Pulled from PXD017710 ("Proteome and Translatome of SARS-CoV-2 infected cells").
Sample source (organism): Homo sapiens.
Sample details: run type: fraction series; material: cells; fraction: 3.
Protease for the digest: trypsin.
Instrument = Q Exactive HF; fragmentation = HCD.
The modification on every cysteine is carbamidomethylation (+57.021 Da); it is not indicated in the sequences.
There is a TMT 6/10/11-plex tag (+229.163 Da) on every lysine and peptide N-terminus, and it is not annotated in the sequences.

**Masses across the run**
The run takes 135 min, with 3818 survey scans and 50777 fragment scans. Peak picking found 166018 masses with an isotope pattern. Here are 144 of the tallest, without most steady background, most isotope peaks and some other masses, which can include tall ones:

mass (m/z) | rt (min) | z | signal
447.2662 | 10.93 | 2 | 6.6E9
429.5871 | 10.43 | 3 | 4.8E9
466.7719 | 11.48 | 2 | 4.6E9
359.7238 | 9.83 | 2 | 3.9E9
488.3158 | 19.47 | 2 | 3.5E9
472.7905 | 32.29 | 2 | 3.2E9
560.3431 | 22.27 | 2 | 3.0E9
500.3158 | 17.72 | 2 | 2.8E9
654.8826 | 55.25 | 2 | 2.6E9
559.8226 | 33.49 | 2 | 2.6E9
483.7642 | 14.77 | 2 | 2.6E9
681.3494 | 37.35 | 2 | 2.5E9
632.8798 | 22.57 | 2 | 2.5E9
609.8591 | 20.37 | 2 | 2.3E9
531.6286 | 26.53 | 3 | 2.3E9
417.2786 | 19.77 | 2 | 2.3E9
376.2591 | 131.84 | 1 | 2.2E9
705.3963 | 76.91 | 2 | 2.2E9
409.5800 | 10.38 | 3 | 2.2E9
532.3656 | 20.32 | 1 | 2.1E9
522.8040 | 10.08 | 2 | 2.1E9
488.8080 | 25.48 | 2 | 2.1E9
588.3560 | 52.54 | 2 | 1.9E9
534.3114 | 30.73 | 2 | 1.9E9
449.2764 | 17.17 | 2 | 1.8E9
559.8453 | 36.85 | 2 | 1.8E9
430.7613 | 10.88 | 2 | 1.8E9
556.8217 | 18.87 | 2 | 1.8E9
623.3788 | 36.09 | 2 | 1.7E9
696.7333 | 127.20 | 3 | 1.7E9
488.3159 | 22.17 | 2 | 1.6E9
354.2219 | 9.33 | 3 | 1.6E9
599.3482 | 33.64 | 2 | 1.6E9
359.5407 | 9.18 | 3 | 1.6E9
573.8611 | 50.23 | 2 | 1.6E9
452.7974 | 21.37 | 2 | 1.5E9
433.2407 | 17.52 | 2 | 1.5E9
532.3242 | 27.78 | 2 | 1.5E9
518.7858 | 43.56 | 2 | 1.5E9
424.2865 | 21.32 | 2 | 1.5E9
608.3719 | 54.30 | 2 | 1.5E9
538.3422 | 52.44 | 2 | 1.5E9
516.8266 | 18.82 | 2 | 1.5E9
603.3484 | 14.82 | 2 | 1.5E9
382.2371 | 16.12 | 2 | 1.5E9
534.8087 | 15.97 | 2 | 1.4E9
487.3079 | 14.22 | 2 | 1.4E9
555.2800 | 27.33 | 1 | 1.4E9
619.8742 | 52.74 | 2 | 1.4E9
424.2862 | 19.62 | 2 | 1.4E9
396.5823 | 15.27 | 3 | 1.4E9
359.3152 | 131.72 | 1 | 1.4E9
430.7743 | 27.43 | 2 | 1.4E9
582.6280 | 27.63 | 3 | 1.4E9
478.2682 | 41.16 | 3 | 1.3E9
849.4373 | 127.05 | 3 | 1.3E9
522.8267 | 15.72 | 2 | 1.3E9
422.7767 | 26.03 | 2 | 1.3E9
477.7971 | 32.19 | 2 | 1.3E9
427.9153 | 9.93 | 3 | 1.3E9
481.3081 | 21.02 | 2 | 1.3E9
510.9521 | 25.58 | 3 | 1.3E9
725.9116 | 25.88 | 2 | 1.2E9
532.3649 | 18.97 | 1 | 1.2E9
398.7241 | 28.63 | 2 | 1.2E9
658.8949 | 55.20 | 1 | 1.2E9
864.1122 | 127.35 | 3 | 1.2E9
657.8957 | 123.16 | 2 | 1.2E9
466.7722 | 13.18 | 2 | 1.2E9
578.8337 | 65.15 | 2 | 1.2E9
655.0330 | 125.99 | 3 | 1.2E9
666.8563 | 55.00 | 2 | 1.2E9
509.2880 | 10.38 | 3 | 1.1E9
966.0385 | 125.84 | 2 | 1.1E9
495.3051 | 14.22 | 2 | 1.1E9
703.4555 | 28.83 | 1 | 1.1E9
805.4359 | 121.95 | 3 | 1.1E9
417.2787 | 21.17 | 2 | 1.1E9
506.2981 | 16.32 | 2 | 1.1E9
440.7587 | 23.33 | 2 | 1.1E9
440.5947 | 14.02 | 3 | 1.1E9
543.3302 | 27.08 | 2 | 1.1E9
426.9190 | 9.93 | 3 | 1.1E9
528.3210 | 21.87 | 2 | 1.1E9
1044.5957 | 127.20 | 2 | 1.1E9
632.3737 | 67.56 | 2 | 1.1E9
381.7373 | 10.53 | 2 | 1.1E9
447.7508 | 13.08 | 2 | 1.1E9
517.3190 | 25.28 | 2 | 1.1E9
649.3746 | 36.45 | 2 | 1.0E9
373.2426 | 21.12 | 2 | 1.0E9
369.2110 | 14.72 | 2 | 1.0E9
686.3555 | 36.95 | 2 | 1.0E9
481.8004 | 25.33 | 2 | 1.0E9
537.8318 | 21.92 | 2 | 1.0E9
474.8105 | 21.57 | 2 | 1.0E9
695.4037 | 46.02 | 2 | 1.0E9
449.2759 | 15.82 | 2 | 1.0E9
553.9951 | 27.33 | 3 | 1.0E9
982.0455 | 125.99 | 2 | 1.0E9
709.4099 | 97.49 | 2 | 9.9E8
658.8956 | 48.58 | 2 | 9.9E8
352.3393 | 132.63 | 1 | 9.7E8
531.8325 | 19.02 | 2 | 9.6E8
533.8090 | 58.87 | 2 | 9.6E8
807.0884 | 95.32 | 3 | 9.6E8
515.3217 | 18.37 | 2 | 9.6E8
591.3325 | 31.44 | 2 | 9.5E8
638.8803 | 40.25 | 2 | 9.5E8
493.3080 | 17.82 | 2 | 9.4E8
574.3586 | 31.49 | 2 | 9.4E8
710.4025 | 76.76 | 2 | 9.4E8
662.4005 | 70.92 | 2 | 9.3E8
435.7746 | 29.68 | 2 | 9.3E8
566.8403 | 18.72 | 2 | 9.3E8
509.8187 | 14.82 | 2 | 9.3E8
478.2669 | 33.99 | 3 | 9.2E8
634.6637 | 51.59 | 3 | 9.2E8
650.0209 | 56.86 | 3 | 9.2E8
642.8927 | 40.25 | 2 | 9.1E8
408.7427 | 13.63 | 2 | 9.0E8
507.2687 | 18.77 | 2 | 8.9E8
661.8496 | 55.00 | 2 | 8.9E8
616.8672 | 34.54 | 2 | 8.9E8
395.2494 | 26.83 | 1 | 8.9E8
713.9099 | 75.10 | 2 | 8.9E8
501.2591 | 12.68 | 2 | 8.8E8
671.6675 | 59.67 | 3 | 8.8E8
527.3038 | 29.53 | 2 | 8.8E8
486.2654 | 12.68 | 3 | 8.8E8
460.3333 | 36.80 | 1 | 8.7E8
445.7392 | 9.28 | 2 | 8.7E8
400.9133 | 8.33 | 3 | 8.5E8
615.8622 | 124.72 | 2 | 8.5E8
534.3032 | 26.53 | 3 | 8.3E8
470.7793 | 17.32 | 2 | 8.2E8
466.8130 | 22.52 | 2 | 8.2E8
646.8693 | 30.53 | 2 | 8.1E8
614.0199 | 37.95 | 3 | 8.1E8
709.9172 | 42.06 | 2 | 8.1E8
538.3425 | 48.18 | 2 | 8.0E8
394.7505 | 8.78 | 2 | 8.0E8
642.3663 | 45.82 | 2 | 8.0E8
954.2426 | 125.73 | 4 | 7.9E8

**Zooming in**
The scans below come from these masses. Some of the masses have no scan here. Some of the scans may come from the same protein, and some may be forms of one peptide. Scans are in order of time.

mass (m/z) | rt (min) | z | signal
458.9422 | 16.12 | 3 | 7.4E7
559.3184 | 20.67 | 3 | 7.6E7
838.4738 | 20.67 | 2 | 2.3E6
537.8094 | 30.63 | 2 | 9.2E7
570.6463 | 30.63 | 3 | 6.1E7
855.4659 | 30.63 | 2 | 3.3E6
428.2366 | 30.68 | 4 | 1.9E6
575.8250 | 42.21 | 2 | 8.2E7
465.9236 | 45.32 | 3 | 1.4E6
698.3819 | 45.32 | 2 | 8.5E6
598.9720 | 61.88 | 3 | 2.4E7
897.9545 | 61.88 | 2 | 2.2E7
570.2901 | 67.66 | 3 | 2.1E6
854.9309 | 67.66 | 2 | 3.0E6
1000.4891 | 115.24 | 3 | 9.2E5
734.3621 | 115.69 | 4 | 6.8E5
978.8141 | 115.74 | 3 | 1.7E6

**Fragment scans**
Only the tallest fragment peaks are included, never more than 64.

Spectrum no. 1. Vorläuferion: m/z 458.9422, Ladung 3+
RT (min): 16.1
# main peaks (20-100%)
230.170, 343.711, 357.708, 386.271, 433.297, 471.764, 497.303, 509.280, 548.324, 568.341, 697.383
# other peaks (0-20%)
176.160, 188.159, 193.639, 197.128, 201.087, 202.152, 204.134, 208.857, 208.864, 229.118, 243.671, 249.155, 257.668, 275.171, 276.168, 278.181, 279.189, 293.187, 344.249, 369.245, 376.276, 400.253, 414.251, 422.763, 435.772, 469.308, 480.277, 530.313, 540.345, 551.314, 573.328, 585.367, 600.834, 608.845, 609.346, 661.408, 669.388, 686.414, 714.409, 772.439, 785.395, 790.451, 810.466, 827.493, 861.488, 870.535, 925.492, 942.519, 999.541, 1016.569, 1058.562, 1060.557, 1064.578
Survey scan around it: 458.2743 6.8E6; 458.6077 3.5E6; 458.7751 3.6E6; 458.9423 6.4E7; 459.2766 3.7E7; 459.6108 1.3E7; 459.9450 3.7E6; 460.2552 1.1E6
Top candidate: RQAELDGK
P(correct): 99%
Protein: Desmoplakin (DSP, P15924)
Interpreted peaks: 376.276 = y1, 433.297 = y2, 548.324 = y3, 661.408 = y4, 790.451 = y5, 861.488 = y6, 386.271 = b1, 193.639 = b1++, 257.668 = b2++, 585.367 = b3, 293.187 = b3++, 714.409 = b4, 357.708 = b4++, 827.493 = b5, 414.251 = b5++, 942.519 = b6, 471.764 = b6++, 999.541 = b7, 530.313 = y3-H2O, 772.439 = y5-H2O, 497.303 = b2-NH3, 249.155 = b2-NH3++, 568.341 = b3-NH3, 697.383 = b4-NH3, 810.466 = b5-NH3, 925.492 = b6-NH3, 686.414 = a4, 201.087 = int AE, 229.118 = int LD, 230.170 = intact tag

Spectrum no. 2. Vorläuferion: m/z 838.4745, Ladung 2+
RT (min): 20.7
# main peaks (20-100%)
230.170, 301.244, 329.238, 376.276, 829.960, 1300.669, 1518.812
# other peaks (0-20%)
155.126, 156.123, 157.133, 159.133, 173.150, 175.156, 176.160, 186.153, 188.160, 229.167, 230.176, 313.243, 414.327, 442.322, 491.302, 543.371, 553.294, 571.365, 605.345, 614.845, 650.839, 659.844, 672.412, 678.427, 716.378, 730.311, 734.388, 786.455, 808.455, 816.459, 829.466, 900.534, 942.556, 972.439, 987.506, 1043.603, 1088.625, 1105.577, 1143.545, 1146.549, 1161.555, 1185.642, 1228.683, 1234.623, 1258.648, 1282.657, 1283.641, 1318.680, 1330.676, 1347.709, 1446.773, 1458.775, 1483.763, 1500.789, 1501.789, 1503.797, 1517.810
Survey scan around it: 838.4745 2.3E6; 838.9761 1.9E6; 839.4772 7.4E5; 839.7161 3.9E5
Top candidate: VIETNRENDK
P(correct): 99%
Protein: Desmoplakin (DSP, P15924)
Interpreted peaks: 376.276 = y1, 491.302 = y2, 605.345 = y3, 734.388 = y4, 1105.577 = y7, 553.294 = y7++, 1234.623 = y8, 1347.709 = y9, 329.238 = b1, 442.322 = b2, 571.365 = b3, 672.412 = b4, 786.455 = b5, 942.556 = b6, 1185.642 = b8, 1300.669 = b9, 650.839 = b9++, 716.378 = y4-H2O, 987.506 = y6-NH3, 1330.676 = y9-NH3, 1282.657 = b9-H2O, 1283.641 = b9-NH3, 301.244 = a1, 414.327 = a2, 543.371 = a3, 829.466 = p-H2O++, 829.960 = p-NH3++, 230.170 = intact tag

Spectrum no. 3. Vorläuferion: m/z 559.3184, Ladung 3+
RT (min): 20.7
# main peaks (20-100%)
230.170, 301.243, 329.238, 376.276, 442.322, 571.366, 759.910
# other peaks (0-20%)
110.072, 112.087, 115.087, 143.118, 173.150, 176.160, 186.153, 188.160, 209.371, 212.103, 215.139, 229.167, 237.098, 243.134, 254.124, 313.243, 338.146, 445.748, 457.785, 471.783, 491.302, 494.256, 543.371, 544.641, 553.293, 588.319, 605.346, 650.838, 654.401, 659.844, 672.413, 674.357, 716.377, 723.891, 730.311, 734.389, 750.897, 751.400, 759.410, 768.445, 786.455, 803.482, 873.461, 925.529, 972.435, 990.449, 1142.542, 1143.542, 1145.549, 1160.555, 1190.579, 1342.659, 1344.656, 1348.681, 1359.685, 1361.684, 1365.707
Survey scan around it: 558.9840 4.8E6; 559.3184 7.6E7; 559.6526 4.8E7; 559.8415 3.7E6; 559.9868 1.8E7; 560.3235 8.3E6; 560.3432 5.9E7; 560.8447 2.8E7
The same neutral mass as scan 2, in a different charge state and at about the same time. Shared peaks include that scan's b4, b5, b9++, y1, y2, y3, y4 and y7++.
Top candidate: VIETNRENDK
P(correct): 99%
Protein: Desmoplakin (DSP, P15924)
Interpreted peaks: 376.276 = y1, 491.302 = y2, 605.346 = y3, 734.389 = y4, 445.748 = y5++, 553.293 = y7++, 674.357 = y9++, 329.238 = b1, 442.322 = b2, 571.366 = b3, 672.413 = b4, 786.455 = b5, 471.783 = b6++, 650.838 = b9++, 588.319 = y3-NH3, 716.377 = y4-H2O, 873.461 = y5-NH3, 494.256 = y6-NH3++, 654.401 = b4-H2O, 768.445 = b5-H2O, 925.529 = b6-NH3, 301.243 = a1, 543.371 = a3, 215.139 = int IE-CO, 243.134 = int IE, 112.087 = imm. R-NH3, 230.170 = intact tag

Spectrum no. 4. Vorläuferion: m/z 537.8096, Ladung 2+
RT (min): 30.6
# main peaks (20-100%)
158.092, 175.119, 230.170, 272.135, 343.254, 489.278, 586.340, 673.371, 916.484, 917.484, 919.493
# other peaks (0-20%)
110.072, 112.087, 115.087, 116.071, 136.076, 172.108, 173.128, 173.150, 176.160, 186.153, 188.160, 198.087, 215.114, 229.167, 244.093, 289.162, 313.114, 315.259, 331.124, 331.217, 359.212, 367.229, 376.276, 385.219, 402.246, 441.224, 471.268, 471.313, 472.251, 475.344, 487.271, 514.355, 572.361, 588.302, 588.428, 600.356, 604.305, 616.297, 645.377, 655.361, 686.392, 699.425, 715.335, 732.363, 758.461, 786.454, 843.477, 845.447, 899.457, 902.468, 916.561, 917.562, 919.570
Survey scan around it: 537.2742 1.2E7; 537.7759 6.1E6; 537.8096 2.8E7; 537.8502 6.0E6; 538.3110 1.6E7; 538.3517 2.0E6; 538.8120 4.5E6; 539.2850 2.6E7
Top candidate: IQDSLGGR
P(correct): 65%
Not ruled out: LQDSLGGR, 35%
Leucine and isoleucine cannot be told apart here.
Protein: Long-chain-fatty-acid--CoA ligase 5 (ACSL5, Q9ULC5) (or a close relative)
Interpreted peaks (top candidate): 175.119 = y1, 289.162 = y3, 402.246 = y4, 489.278 = y5, 604.305 = y6, 732.363 = y7, 343.254 = b1, 471.313 = b2, 586.340 = b3, 673.371 = b4, 786.454 = b5, 843.477 = b6, 158.092 = y1-NH3, 215.114 = y2-NH3, 272.135 = y3-NH3, 385.219 = y4-NH3, 471.268 = y5-H2O, 472.251 = y5-NH3, 715.335 = y7-NH3, 655.361 = b4-H2O, 315.259 = a1, 645.377 = a4, 758.461 = a5, 244.093 = int QD, 313.114 = int QDS-H2O, 331.124 = int QDS, 112.087 = imm. R-NH3, 230.170 = intact tag

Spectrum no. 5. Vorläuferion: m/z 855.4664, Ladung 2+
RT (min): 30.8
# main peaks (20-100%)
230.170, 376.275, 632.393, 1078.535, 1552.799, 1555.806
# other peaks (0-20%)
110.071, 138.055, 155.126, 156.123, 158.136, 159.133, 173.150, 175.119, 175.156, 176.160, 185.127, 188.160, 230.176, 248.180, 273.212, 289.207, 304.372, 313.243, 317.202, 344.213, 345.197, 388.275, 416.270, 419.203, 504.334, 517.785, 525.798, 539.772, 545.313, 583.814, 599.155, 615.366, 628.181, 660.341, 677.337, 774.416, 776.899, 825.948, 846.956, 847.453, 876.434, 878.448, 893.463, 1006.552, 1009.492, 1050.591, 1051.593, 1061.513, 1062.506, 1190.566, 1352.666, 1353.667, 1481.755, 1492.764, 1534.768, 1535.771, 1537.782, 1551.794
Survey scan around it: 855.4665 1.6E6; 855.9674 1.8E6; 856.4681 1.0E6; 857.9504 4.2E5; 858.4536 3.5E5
Top candidate: SVEDRFDQQK
P(correct): 99%
Protein: Desmoplakin (DSP, P15924)
Interpreted peaks: 376.275 = y1, 504.334 = y2, 632.393 = y3, 1050.591 = y6, 525.798 = y6++, 317.202 = b1, 416.270 = b2, 545.313 = b3, 660.341 = b4, 1078.535 = b7, 539.772 = b7++, 615.366 = y3-NH3, 1061.513 = b7-NH3, 289.207 = a1, 388.275 = a2, 846.956 = p-NH3++, 419.203 = int DRF, 230.170 = intact tag, 1051.593 = y6 M+1

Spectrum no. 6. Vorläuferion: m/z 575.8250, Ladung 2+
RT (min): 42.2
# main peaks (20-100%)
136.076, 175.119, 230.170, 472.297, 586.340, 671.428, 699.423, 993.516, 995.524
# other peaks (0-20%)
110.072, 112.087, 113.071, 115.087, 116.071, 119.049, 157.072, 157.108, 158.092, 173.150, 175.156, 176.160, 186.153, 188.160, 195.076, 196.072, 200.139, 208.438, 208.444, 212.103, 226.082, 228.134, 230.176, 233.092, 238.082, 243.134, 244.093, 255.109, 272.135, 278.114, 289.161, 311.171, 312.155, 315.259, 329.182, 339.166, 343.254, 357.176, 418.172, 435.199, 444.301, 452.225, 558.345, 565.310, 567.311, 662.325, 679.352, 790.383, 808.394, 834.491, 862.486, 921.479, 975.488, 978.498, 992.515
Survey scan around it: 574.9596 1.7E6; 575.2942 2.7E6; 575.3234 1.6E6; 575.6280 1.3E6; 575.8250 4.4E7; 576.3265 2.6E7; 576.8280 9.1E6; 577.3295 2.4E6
Top candidate: IENIYNR
P(correct): 99%
Protein: Long-chain-fatty-acid--CoA ligase 5 (ACSL5, Q9ULC5)
Interpreted peaks: 175.119 = y1, 289.161 = y2, 452.225 = y3, 565.310 = y4, 679.352 = y5, 808.394 = y6, 343.254 = b1, 472.297 = b2, 586.340 = b3, 699.423 = b4, 862.486 = b5, 157.108 = y1-H2O, 158.092 = y1-NH3, 272.135 = y2-NH3, 435.199 = y3-NH3, 662.325 = y5-NH3, 790.383 = y6-H2O, 315.259 = a1, 444.301 = a2, 558.345 = a3, 671.428 = a4, 834.491 = a5, 567.311 = p-NH3++, 200.139 = int NI-CO, 226.082 = int EN-H2O, 228.134 = int NI, 244.093 = int EN, 278.114 = int YN, 339.166 = int ENI-H2O, 357.176 = int ENI, 112.087 = imm. R-NH3, 136.076 = imm. Y, 230.170 = intact tag

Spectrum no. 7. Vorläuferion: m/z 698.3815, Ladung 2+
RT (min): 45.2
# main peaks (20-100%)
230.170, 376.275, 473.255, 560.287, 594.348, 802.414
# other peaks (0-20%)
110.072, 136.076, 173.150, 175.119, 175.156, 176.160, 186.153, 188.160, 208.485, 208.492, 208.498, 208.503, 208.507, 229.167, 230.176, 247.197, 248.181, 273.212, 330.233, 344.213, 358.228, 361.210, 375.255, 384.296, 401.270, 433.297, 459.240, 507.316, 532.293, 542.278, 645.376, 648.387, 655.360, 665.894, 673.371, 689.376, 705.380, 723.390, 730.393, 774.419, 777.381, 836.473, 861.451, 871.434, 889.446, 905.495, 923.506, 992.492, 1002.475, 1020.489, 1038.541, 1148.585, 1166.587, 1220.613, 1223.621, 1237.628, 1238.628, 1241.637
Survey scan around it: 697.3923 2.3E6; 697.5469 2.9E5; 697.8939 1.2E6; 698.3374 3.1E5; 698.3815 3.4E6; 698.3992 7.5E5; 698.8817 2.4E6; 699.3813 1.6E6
Top candidate: QDSLESMK
P(correct): 99%
Protein: Desmoplakin (DSP, P15924)
Interpreted peaks: 376.275 = y1, 507.316 = y2, 594.348 = y3, 723.390 = y4, 836.473 = y5, 923.506 = y6, 1038.541 = y7, 358.228 = b1, 473.255 = b2, 560.287 = b3, 673.371 = b4, 802.414 = b5, 889.446 = b6, 1020.489 = b7, 705.380 = y4-H2O, 905.495 = y6-H2O, 542.278 = b3-H2O, 655.360 = b4-H2O, 871.434 = b6-H2O, 1002.475 = b7-H2O, 330.233 = a1, 532.293 = a3, 645.376 = a4, 774.419 = a5, 861.451 = a6, 992.492 = a7, 689.376 = p-H2O++, 230.170 = intact tag

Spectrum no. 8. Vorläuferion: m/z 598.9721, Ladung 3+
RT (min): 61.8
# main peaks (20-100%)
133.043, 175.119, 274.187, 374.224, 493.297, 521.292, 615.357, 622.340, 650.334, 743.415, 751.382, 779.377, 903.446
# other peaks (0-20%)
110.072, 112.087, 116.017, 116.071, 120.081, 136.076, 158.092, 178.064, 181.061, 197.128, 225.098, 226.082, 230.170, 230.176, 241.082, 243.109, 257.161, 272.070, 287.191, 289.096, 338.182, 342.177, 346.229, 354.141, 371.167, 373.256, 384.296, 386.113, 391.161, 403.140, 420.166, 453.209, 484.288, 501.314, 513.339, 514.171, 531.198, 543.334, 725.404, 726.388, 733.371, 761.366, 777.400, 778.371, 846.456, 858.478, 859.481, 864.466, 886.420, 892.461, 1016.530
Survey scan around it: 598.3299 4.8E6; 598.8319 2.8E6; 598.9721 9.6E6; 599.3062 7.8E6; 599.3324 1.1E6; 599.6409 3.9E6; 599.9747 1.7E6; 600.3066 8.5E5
Top candidate: GSFEELCQNQVVR
P(correct): 99%
Protein: Long-chain-fatty-acid--CoA ligase 5 (ACSL5, Q9ULC5)
Interpreted peaks: 175.119 = y1, 274.187 = y2, 373.256 = y3, 501.314 = y4, 615.357 = y5, 743.415 = y6, 903.446 = y7, 1016.530 = y8, 287.191 = b1, 374.224 = b2, 521.292 = b3, 650.334 = b4, 779.377 = b5, 892.461 = b6, 158.092 = y1-NH3, 257.161 = y2-NH3, 484.288 = y4-NH3, 726.388 = y6-NH3, 886.420 = y7-NH3, 761.366 = b5-H2O, 346.229 = a2, 493.297 = a3, 622.340 = a4, 751.382 = a5, 864.466 = a6, 243.109 = int QN, 289.096 = int CQ, 342.177 = int NQV, 371.167 = int QNQ, 403.140 = int CQN, 531.198 = int CQNQ, 112.087 = imm. R-NH3, 120.081 = imm. F, 133.043 = imm. C(cam), 230.170 = intact tag

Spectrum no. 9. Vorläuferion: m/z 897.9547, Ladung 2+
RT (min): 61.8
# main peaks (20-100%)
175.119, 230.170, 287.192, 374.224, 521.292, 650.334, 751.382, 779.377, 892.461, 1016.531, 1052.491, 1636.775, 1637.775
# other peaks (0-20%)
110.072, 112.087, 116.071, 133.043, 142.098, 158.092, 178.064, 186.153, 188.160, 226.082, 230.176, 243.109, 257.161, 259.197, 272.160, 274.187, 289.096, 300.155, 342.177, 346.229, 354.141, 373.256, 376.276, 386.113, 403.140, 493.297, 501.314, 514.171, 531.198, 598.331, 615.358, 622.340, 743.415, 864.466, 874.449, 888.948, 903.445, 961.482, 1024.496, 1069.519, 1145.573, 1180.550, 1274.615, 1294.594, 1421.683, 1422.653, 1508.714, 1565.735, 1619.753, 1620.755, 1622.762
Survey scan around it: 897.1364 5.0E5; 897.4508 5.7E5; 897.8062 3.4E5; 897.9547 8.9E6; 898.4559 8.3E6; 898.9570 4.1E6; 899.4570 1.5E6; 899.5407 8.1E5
The same neutral mass as scan 8, in a different charge state and at about the same time. Shared peaks include scan 8's y1, y2, y3, y4, y5, y6, y7 and y8.
Top candidate: GSFEELCQNQVVR
P(correct): 99%
Protein: Long-chain-fatty-acid--CoA ligase 5 (ACSL5, Q9ULC5)
Interpreted peaks: 175.119 = y1, 274.187 = y2, 373.256 = y3, 501.314 = y4, 615.358 = y5, 743.415 = y6, 903.445 = y7, 1016.531 = y8, 1145.573 = y9, 1274.615 = y10, 1421.683 = y11, 1508.714 = y12, 287.192 = b1, 374.224 = b2, 521.292 = b3, 650.334 = b4, 779.377 = b5, 892.461 = b6, 1052.491 = b7, 1180.550 = b8, 1294.594 = b9, 1422.653 = b10, 158.092 = y1-NH3, 257.161 = y2-NH3, 598.331 = y5-NH3, 874.449 = b6-H2O, 259.197 = a1, 346.229 = a2, 493.297 = a3, 622.340 = a4, 751.382 = a5, 864.466 = a6, 1024.496 = a7, 888.948 = p-H2O++, 243.109 = int QN, 289.096 = int CQ, 342.177 = int NQV, 403.140 = int CQN, 531.198 = int CQNQ, 112.087 = imm. R-NH3, 133.043 = imm. C(cam), 230.170 = intact tag

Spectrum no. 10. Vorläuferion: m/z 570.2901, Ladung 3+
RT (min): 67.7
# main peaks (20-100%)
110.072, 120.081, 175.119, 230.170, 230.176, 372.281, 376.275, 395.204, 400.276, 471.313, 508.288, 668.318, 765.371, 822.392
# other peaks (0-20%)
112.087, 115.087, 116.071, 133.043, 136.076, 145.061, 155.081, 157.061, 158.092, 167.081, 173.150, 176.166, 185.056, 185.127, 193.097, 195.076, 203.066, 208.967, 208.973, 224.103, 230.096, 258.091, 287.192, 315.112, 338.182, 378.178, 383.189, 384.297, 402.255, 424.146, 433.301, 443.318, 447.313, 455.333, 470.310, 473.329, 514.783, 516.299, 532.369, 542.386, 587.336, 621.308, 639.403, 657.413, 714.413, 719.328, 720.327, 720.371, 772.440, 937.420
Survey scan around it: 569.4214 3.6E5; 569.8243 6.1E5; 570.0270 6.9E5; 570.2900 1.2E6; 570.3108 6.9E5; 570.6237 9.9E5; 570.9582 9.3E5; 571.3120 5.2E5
Top candidate: GLAVSDN[Deamidated]GPCLGYR
P(correct): 99%
Protein: Long-chain-fatty-acid--CoA ligase 5 (ACSL5, Q9ULC5)
Interpreted peaks: 175.119 = y1, 338.182 = y2, 395.204 = y3, 508.288 = y4, 668.318 = y5, 765.371 = y6, 383.189 = y6++, 822.392 = y7, 937.420 = y8, 287.192 = b1, 400.276 = b2, 471.313 = b3, 657.413 = b5, 772.440 = b6, 158.092 = y1-NH3, 378.178 = y3-NH3, 639.403 = b5-H2O, 372.281 = a2, 443.318 = a3, 155.081 = int GP, 185.056 = int SD-H2O, 185.127 = int LA, 203.066 = int SD, 230.096 = int PC-CO, 258.091 = int PC, 315.112 = int GPC, 112.087 = imm. R-NH3, 133.043 = imm. C(cam), 136.076 = imm. Y, 230.170 = intact tag

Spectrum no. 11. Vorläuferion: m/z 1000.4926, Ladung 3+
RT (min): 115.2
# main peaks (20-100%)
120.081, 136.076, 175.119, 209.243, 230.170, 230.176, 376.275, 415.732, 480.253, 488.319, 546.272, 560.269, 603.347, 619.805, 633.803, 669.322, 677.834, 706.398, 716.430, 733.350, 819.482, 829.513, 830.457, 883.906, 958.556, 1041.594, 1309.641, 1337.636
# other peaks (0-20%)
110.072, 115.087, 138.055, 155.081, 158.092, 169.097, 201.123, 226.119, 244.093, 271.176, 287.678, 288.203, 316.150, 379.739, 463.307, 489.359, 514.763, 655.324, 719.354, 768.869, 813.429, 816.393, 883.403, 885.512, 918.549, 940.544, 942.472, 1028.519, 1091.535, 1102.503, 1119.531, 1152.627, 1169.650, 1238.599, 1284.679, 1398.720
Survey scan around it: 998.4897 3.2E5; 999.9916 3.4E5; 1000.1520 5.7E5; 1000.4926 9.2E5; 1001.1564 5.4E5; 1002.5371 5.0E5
Top candidate: SRELDECFAQANDQM[Oxidation]EILDSLIR at M+1
P(correct): 98%
Protein: Desmoplakin (DSP, P15924)
Interpreted peaks: 175.119 = y1, 288.203 = y2, 488.319 = y4, 603.347 = y5, 716.430 = y6, 829.513 = y7, 958.556 = y8, 830.457 = b5, 415.732 = b5++, 480.253 = b6++, 1119.531 = b7, 560.269 = b7++, 633.803 = b8++, 1337.636 = b9, 669.322 = b9++, 733.350 = b10++, 768.869 = b11++, 883.403 = b13++, 158.092 = y1-NH3, 271.176 = y2-NH3, 940.544 = y8-H2O, 1041.594 = y9-CH4SO, 1169.650 = y10-CH4SO, 1284.679 = y11-CH4SO, 1398.720 = y12-CH4SO, 813.429 = b5-NH3, 942.472 = b6-NH3, 1102.503 = b7-NH3, 1091.535 = a7, 1309.641 = a9, 201.123 = int SL, 244.093 = int DQ, 316.150 = int LDS, 120.081 = imm. F, 230.170 = intact tag, 883.906 = b13++ M+1

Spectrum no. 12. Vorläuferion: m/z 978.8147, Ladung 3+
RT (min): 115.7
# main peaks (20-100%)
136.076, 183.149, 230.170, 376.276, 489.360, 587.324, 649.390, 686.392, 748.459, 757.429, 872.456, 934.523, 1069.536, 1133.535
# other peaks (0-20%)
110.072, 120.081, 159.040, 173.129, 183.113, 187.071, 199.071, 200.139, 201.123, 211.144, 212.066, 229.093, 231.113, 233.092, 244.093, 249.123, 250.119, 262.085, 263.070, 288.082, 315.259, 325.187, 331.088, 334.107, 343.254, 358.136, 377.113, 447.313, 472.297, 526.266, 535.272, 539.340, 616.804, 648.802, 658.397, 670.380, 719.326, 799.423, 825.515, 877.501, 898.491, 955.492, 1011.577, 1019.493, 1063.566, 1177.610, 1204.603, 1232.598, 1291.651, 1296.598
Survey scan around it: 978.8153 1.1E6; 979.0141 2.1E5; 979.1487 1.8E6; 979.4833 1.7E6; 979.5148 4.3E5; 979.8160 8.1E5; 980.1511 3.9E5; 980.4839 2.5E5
Top candidate: LEDVADM[Oxidation]NYFTVNNEGEVCIK
P(correct): 99%
Protein: Long-chain-fatty-acid--CoA ligase 5 (ACSL5, Q9ULC5)
Interpreted peaks: 376.276 = y1, 489.360 = y2, 649.390 = y3, 748.459 = y4, 877.501 = y5, 934.523 = y6, 1063.566 = y7, 1177.610 = y8, 1291.651 = y9, 343.254 = b1, 472.297 = b2, 587.324 = b3, 686.392 = b4, 757.429 = b5, 872.456 = b6, 1019.493 = b7, 1133.535 = b8, 1296.598 = b9, 955.492 = b7-CH4SO, 1069.536 = b8-CH4SO, 1232.598 = b9-CH4SO, 315.259 = a1, 658.397 = a4, 173.129 = int TV-CO, 183.113 = int TV-H2O, 187.071 = int AD, 201.123 = int TV, 229.093 = int NN, 231.113 = int FT-H2O, 244.093 = int NE, 249.123 = int FT, 262.085 = int M[Oxidation]N, 263.070 = int DM[Oxidation], 334.107 = int ADM[Oxidation], 358.136 = int NNE, 377.113 = int DM[Oxidation]N, 120.081 = imm. F, 136.076 = imm. Y, 230.170 = intact tag

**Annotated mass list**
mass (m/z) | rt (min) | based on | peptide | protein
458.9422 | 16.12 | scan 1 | RQAELDGK | DSP
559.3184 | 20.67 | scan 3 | VIETNRENDK | DSP
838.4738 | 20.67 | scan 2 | VIETNRENDK | DSP
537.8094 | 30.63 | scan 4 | IQDSLGGR (I or L uncertain) | ACSL5 (or a close relative)
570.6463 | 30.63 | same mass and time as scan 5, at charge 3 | SVEDRFDQQK | DSP
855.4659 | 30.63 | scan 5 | SVEDRFDQQK | DSP
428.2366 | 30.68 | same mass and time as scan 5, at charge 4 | SVEDRFDQQK | DSP
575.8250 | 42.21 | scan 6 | IENIYNR | ACSL5
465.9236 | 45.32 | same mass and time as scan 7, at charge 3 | QDSLESMK | DSP
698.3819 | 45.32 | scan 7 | QDSLESMK | DSP
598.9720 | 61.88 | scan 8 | GSFEELCQNQVVR | ACSL5
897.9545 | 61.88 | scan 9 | GSFEELCQNQVVR | ACSL5
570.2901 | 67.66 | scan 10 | GLAVSDN[Deamidated]GPCLGYR | ACSL5
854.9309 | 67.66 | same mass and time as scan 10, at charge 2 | GLAVSDN[Deamidated]GPCLGYR | ACSL5
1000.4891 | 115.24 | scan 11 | SRELDECFAQANDQM[Oxidation]EILDSLIR at M+1 | DSP
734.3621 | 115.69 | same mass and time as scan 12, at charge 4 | LEDVADM[Oxidation]NYFTVNNEGEVCIK | ACSL5
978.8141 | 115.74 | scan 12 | LEDVADM[Oxidation]NYFTVNNEGEVCIK | ACSL5

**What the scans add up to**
- Scans 1, 2, 3, 5, 7 and 11: 5 peptides of Desmoplakin (DSP, P15924). These scans cover residues 104-126, 654-663, 909-916, 1084-1091 and 1127-1136 of its 2871 residues.
- Scans 4, 6, 8, 9, 10 and 12: 5 peptides of Long-chain-fatty-acid--CoA ligase 5 (ACSL5, Q9ULC5). These scans cover residues 84-97, 405-412, 476-496, 558-564 and 604-616 of its 683 residues. 1 of the peptides could also come from a close relative.